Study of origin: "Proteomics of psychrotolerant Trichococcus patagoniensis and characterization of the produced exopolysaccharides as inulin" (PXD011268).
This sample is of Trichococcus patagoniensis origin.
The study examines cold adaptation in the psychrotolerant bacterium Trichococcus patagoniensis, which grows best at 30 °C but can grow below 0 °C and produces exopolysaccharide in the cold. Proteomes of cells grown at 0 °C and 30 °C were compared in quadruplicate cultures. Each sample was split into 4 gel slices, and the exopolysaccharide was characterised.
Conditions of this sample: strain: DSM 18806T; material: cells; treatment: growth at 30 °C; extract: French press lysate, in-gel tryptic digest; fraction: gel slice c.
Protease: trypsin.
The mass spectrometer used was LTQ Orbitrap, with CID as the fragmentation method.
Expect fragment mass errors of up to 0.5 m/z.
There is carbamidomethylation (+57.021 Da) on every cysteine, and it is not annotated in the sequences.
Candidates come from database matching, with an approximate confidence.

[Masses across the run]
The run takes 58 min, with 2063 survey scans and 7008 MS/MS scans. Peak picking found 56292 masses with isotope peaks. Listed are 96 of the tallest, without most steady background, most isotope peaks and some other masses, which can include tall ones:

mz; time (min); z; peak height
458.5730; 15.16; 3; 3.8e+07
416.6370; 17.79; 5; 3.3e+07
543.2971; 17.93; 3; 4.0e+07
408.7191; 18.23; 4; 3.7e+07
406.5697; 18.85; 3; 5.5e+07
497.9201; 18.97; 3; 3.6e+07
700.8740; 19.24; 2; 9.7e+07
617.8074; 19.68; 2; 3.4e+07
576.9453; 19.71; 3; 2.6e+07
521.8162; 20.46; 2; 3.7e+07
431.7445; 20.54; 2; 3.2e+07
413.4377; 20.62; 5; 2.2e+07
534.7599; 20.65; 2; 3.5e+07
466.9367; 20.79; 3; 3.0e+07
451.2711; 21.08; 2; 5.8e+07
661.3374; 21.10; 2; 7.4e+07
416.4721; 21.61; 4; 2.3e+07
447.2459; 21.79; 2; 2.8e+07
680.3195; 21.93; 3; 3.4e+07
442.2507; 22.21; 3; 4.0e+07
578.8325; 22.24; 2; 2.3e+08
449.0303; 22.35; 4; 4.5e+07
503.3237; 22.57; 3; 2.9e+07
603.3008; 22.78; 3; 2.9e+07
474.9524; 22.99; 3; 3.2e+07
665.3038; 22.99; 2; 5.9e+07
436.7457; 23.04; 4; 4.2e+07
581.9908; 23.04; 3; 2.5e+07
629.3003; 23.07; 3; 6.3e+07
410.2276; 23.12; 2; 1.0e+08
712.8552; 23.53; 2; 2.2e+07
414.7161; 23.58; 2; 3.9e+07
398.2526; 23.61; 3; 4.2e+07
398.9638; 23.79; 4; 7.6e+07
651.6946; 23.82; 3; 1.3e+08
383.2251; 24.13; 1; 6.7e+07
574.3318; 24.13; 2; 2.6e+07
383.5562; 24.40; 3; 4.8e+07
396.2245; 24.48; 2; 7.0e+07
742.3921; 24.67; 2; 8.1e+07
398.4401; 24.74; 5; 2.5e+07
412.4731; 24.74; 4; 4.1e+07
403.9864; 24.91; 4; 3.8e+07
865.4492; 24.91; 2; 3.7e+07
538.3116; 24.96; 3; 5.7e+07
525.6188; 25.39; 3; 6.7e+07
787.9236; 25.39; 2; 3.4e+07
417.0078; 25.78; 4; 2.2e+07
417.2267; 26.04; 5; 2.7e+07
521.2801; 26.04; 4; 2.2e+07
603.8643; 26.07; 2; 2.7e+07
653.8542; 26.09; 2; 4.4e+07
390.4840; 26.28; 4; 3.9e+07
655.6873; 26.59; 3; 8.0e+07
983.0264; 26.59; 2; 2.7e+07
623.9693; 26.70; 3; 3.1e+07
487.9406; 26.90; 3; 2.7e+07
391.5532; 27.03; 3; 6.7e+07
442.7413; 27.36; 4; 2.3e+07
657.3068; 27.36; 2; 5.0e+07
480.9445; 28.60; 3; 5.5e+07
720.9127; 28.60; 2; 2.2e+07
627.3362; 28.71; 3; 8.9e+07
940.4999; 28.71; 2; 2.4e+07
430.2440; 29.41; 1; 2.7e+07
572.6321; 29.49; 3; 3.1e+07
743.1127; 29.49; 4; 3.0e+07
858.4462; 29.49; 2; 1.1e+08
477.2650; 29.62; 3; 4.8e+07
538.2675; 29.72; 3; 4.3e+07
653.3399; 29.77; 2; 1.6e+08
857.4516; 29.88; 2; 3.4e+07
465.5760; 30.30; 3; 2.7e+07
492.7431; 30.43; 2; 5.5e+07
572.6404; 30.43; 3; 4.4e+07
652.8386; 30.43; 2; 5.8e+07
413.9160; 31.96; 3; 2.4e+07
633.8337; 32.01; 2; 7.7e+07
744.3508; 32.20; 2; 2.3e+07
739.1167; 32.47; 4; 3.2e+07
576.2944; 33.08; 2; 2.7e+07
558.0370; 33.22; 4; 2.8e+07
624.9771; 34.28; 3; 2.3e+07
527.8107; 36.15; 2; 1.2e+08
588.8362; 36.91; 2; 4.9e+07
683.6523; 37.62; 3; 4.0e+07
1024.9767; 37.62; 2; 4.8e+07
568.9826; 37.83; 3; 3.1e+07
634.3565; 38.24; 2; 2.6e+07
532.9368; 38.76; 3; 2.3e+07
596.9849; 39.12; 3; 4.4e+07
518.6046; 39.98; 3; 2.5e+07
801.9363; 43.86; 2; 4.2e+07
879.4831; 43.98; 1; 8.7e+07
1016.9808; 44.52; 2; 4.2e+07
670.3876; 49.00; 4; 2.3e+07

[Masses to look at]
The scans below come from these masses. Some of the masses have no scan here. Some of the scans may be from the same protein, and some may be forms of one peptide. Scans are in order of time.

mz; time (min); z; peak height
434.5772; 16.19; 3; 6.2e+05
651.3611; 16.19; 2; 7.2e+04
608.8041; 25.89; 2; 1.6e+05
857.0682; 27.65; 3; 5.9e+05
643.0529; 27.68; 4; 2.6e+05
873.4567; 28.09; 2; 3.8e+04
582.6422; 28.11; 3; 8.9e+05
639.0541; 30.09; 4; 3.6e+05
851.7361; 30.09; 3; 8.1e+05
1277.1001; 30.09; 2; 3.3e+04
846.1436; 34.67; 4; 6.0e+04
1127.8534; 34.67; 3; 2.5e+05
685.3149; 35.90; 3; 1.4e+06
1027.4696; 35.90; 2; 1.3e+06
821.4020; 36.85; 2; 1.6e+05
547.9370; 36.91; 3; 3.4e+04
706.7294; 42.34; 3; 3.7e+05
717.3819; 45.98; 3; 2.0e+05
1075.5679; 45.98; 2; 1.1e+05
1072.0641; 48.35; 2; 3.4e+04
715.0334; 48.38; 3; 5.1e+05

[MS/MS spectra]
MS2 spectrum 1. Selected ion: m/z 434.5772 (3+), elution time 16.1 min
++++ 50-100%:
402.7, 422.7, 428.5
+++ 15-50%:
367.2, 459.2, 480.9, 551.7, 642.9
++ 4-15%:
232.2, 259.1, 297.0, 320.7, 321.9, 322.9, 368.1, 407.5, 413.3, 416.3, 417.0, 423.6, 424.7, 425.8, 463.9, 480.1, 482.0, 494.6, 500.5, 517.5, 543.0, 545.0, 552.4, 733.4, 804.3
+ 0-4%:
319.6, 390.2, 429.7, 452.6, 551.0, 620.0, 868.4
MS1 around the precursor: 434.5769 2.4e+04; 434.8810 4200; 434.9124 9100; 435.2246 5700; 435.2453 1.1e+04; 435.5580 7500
Suggested sequence: QANAIASETLKR
Reliability: 0.99
Marked peaks: y3 +LKR = 416.3, y4 +T = 517.5, y4++ = 259.1, y6 +SE = 733.4, y6++ = 367.2, y7 +A = 804.3, y7++ = 402.7, y8++ +I = 459.2, y9++ +A = 494.6, y10++ +N = 551.7, b3-NH3 = 297.0, b7-H2O++ = 319.6, b9-H2O = 868.4, p-H2O+++ = 428.5

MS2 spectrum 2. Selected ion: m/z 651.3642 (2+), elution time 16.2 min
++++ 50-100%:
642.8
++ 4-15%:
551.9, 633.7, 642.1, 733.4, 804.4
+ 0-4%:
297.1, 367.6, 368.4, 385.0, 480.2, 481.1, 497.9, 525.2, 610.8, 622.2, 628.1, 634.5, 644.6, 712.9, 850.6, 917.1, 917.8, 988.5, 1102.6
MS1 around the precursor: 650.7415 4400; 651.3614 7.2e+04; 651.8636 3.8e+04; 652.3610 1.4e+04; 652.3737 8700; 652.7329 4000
Same neutral mass as scan 1, in a different charge state and at about the same time. Recurring here: that scan's y6, y6++, y7 and y10++.
Suggested sequence: QANAIASETLKR
Reliability: 0.90
Marked peaks: y6 = 733.4, y6++ = 367.6, y7 +A = 804.4, y10 +NAI = 1102.6, y10++ = 551.9, b3-NH3 = 297.1

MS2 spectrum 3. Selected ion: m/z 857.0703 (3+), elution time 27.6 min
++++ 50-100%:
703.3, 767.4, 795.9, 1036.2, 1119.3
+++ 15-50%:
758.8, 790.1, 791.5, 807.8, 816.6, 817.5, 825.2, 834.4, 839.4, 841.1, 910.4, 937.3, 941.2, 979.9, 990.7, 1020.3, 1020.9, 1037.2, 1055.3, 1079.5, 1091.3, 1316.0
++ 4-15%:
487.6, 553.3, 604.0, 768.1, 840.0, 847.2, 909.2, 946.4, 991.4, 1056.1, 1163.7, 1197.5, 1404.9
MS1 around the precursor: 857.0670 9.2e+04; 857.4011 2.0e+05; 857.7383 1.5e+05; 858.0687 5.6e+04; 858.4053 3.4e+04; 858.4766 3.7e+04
Suggested sequence: AIFGAEYANVQPHSGSQANM[+15.9949]AAYR
Reliability: 0.90
Marked peaks: y13++ = 703.3, y14++ +Q = 767.4, y15++ +V = 816.6, y18++ +YAN = 991.4, y19++ +E = 1055.3, y20++ +A = 1091.3, y21++ +G = 1119.3, y22+++ +F = 795.9, b9 = 937.3, b10 or b20-H2O++ = 1036.2

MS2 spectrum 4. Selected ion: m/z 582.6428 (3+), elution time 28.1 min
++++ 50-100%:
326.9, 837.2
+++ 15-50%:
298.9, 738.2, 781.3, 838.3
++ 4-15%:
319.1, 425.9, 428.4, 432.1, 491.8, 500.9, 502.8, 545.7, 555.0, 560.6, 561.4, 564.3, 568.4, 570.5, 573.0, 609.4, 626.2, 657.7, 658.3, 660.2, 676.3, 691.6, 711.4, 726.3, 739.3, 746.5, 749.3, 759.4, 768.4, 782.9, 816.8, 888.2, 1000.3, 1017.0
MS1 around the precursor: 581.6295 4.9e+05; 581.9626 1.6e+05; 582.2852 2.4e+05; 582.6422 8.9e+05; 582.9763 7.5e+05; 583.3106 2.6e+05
Suggested sequence: LASRPGLTGM[+15.9949]WQISGR
Reliability: 0.98
Marked peaks: y3 +SGR = 319.1, y4 +I = 432.1, y6 +WQ = 746.5, y12++ = 660.2, y13++ +R = 738.2, y14++ +S = 781.3, y15++ +A = 816.8, b4 = 428.4, b10 = 1000.3, b10++ = 500.9, b12++ +WQ = 657.7, b6-H2O = 564.3, b10-H2O++ = 491.8

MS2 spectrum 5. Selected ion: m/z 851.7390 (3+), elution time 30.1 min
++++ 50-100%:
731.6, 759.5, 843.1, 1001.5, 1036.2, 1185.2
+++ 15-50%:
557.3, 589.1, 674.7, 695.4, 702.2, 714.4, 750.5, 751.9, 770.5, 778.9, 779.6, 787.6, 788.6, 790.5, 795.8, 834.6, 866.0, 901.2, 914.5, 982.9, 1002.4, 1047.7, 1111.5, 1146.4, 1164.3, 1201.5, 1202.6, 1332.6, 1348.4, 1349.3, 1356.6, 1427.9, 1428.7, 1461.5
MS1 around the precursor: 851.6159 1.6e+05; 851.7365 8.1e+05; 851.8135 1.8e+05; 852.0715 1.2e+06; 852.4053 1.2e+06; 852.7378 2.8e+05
Against scan 3, this peptide measures about 15.99 Da lighter. Moved by the same mass, divided by the ion's charge: that scan's y13++ to 695.4, y14++ to 759.5, y19++ to 1047.7, y21++ to 1111.5, y22+++ to 790.5.
Suggested sequence: AIFGAEYANVQPHSGSQANMAAYR
Reliability: 0.90
Marked peaks: y13++ = 695.4, y14++ +Q = 759.5, y16++ +NV = 866.0, y17++ +A = 901.2, y18++ +Y = 982.9, y19++ +E = 1047.7, y21++ +GA = 1111.5, y22++ +F = 1185.2, y22+++ = 790.5, b6 = 589.1, b7 +Y = 751.9, b10 +ANV = 1036.2, b11 +Q = 1164.3, b18++ = 914.5, b11-H2O = 1146.4

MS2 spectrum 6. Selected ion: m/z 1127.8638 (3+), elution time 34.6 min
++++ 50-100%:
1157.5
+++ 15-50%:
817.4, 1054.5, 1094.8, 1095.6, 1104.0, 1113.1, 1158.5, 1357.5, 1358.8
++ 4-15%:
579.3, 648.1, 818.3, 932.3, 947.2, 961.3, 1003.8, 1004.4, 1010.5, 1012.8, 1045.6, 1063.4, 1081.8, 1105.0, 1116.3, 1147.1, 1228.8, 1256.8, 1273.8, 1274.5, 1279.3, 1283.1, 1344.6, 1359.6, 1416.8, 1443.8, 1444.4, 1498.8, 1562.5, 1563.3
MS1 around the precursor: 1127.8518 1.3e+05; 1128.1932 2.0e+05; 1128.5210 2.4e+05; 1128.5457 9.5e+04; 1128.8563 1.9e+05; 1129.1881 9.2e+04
Suggested sequence: QEEYDCTYCIVNQHAITVPQDPTTLTER
Reliability: 0.90
Marked peaks: y7 = 817.4, y8 +D = 932.3, y10 +PQ = 1157.5, y10++ = 579.3, y11 +V = 1256.8, y12 +T = 1357.5, y17++ = 961.3, y18++ +V = 1010.5, y20++ +CI = 1147.1, y21++ +Y = 1228.8, y22++ +T = 1279.3, y23++ +C = 1358.8, y24++ +D = 1416.8, y26++ +EY = 1562.5, b16++ = 1012.8, b17++ +T = 1063.4, b18++ +V = 1113.1, b21++ +PQD = 1283.1, b5-NH3 = 648.1, b11-NH3 = 1444.4, b15-H2O++ = 947.2, b16-H2O++ = 1003.8, b17-H2O++ = 1054.5, b18-H2O++ = 1104.0, b21-NH3++ or b21-H2O++ = 1274.5, y7 M+1 = 818.3, y10 M+1 = 1158.5

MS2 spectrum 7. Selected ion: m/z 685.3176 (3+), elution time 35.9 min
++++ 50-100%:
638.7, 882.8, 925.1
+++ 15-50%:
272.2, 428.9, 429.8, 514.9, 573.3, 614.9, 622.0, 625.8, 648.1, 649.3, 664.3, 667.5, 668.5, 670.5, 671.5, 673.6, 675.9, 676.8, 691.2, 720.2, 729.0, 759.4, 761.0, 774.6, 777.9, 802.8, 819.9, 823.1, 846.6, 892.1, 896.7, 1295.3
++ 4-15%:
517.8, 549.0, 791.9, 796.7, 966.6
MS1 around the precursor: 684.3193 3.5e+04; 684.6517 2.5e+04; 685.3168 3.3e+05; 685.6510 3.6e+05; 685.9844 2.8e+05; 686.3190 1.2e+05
Suggested sequence: LICDIYM[+15.9949]PDGTPFAGDPR
Reliability: 0.90
Marked peaks: y2 +PR = 272.2, y5 +AGD = 514.9, y12++ = 638.7, y13++ +Y = 720.2, b5 = 614.9, b7 +YM[+15.9949] = 925.1, b11 = 1295.3, b11++ = 648.1, b16++ = 892.1, b13-H2O++ = 761.0, b14-H2O++ = 796.7, b16-H2O++ = 882.8

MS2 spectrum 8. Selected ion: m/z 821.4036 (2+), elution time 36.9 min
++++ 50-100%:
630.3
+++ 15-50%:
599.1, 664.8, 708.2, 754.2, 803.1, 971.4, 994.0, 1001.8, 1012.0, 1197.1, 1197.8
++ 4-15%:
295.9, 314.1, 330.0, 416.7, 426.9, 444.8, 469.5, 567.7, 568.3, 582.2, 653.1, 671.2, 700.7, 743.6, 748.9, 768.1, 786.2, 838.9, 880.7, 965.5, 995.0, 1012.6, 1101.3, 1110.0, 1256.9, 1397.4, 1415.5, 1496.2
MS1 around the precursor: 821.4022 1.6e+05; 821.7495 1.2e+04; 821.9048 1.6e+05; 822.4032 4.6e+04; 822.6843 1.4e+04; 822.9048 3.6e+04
Suggested sequence: ILSMPEPMIPEDGGR
Reliability: 0.99
Marked peaks: y6 = 630.3, y9 +PMI = 971.4, y11 +PE = 1197.8, y11++ = 599.1, y12++ +M = 664.8, y13 +S = 1415.5, y13++ = 708.2, b3 +ILS = 314.1, b6 +MPE = 671.2, b9 +PMI = 1012.6, y13-H2O = 1397.4, b6-H2O = 653.1

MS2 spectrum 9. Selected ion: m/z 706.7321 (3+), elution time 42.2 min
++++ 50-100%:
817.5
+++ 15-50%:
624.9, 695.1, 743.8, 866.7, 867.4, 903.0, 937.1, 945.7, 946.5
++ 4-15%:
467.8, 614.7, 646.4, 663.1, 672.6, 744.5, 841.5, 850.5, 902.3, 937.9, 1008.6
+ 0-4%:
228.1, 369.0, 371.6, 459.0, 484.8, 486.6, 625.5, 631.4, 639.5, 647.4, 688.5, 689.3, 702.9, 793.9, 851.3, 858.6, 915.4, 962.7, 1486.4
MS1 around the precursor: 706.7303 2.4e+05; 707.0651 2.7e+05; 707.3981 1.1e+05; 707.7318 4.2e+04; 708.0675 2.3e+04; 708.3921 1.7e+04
Suggested sequence: LNSAVFPGIQGGPLEHVIAAK
Reliability: 0.90
Marked peaks: y14++ = 695.1, y15++ +P = 743.8, y16++ +F = 817.5, y17++ +V = 866.7, y18++ +A = 903.0, y19++ +S = 946.5, b2 +LN = 228.1, b18++ = 915.4, y19-H2O++ = 937.1, y20-H2O+++ = 663.1

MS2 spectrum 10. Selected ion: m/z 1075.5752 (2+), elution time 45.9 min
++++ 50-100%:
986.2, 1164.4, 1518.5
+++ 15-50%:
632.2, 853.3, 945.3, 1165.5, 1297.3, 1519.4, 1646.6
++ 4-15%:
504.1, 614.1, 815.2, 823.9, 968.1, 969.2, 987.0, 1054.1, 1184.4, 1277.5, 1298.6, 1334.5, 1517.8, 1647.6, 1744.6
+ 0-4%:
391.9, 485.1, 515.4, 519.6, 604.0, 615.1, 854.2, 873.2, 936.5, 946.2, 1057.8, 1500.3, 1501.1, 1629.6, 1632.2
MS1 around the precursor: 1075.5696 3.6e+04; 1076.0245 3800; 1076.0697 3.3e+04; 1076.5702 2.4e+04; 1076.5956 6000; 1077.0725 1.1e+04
Suggested sequence: IFSGVQPSGIPTIGNYIGAMK
Reliability: 0.99
Marked peaks: y8 = 853.3, y11 +PTI = 1164.4, y12 +I = 1277.5, y13 +G = 1334.5, y15 +PS = 1518.5, y16 +Q = 1646.6, y16++ = 823.9, y19++ +SGV = 945.3, b5 = 504.1, b6 +Q = 632.2, b9 +PSG = 873.2, b10 +I = 986.2, b12 +PT = 1184.4, b13 +I = 1297.3, b17 = 1744.6, y16-NH3 = 1629.6, y19-H2O++ = 936.5, b6-H2O = 614.1, b10-H2O = 968.1, a6 = 604.0, y16-H2O++ or y16-NH3++ = 815.2, y8 M+1 = 854.2, y11 M+1 = 1165.5, y15 M+1 = 1519.4, y16 M+1 = 1647.6

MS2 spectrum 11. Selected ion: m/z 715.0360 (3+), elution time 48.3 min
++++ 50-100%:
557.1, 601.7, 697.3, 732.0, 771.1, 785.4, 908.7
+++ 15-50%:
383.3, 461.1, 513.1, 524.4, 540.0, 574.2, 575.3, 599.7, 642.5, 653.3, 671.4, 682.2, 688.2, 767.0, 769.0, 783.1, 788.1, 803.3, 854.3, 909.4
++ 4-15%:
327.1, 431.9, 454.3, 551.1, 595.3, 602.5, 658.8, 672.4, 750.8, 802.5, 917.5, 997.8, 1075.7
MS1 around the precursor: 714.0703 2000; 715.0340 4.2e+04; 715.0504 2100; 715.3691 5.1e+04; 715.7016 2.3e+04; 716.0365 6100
Suggested sequence: YYELLSSKELDDILDAGAK
Reliability: 0.99
Marked peaks: y5 = 461.1, y6 +L = 574.2, y8 +DI = 802.5, y9 +D = 917.5, y13++ = 688.2, y15++ +LS = 788.1, y17++ +EL = 908.7, b2 +YY = 327.1, b5 +ELL = 682.2, b9++ = 557.1, b11++ +LD = 671.4, b13++ +DI = 785.4, b4-H2O = 551.1

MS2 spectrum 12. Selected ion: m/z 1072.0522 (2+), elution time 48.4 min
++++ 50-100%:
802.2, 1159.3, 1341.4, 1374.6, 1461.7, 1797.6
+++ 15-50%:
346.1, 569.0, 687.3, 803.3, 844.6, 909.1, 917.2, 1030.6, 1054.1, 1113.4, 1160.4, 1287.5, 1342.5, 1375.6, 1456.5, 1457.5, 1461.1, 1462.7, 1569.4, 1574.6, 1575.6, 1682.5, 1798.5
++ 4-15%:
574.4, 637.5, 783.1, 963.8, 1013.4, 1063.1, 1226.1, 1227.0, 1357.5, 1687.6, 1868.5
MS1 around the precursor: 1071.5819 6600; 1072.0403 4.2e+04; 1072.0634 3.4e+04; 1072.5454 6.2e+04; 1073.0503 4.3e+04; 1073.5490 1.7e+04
The same neutral mass as scan 11, in a different charge state and at about the same time. Recurring here: that scan's y6, y8, y9 and y17++.
Suggested sequence: YYELLSSKELDDILDAGAK
Reliability: 0.99
Marked peaks: y4 = 346.1, y6 +LD = 574.4, y7 +I = 687.3, y8 +D = 802.2, y9 +D = 917.2, y10 +L = 1030.6, y11 +E = 1159.3, y12 +K = 1287.5, y13 +S = 1374.6, y14 +S = 1461.7, y15 +L = 1574.6, y16 +L = 1687.6, y16++ = 844.6, y17++ +E = 909.1, b4 = 569.0, b9 = 1113.4, b11 +LD = 1341.4, b12 +D = 1456.5, b13 +I = 1569.4, b14 +L = 1682.5, b15 +D = 1797.6, b16 +A = 1868.5, y10-NH3 = 1013.4, y13-NH3 = 1357.5, p-H2O++ = 1063.1, y8 M+1 = 803.3, y11 M+1 = 1160.4, b11 M+1 = 1342.5, y13 M+1 = 1375.6, b12 M+1 = 1457.5, y14 M+1 = 1462.7, y15 M+1 = 1575.6, b15 M+1 = 1798.5

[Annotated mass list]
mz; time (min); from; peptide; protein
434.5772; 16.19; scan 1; QANAIASETLKR; trpS
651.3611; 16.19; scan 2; QANAIASETLKR; trpS
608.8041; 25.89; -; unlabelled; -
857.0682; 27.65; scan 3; AIFGAEYANVQPHSGSQANM[+15.9949]AAYR; glyA
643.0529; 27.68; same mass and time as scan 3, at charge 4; AIFGAEYANVQPHSGSQANM[+15.9949]AAYR; glyA
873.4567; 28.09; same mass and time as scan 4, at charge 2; LASRPGLTGM[+15.9949]WQISGR; Exopolysaccharide biosynthesis polyprenyl glycosylphosphotransferase (A0A2T5IQ32)
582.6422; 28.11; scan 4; LASRPGLTGM[+15.9949]WQISGR; Exopolysaccharide biosynthesis polyprenyl glycosylphosphotransferase (A0A2T5IQ32)
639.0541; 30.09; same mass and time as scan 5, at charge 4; AIFGAEYANVQPHSGSQANMAAYR; glyA
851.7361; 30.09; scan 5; AIFGAEYANVQPHSGSQANMAAYR; glyA
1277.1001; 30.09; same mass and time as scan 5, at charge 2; AIFGAEYANVQPHSGSQANMAAYR; glyA
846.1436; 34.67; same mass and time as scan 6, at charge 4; QEEYDCTYCIVNQHAITVPQDPTTLTER; trpS
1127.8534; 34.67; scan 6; QEEYDCTYCIVNQHAITVPQDPTTLTER; trpS
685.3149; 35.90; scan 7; LICDIYM[+15.9949]PDGTPFAGDPR; Glutamine synthetase (A0A2T5IJL2)
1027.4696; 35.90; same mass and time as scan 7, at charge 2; LICDIYM[+15.9949]PDGTPFAGDPR; Glutamine synthetase (A0A2T5IJL2)
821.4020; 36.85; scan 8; ILSMPEPMIPEDGGR; trpS
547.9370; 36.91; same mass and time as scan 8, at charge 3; ILSMPEPMIPEDGGR; trpS
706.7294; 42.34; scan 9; LNSAVFPGIQGGPLEHVIAAK; glyA
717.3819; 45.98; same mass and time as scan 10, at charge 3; IFSGVQPSGIPTIGNYIGAMK; trpS
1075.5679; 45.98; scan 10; IFSGVQPSGIPTIGNYIGAMK; trpS
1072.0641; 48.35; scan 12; YYELLSSKELDDILDAGAK; trpS
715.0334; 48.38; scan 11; YYELLSSKELDDILDAGAK; trpS

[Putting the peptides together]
- Scans 1, 2, 6, 8, 10, 11 and 12: 5 peptides of Tryptophan--tRNA ligase (trpS, A0A2T5IQZ5). These scans cover residues 5-25, 31-58, 172-186 and 291-321 of its 330 residues.
- Scans 3, 5 and 9: 2 peptides of Serine hydroxymethyltransferase (glyA, A0A2T5IN50). These scans cover residues 74-97 and 240-260 of its 412 residues.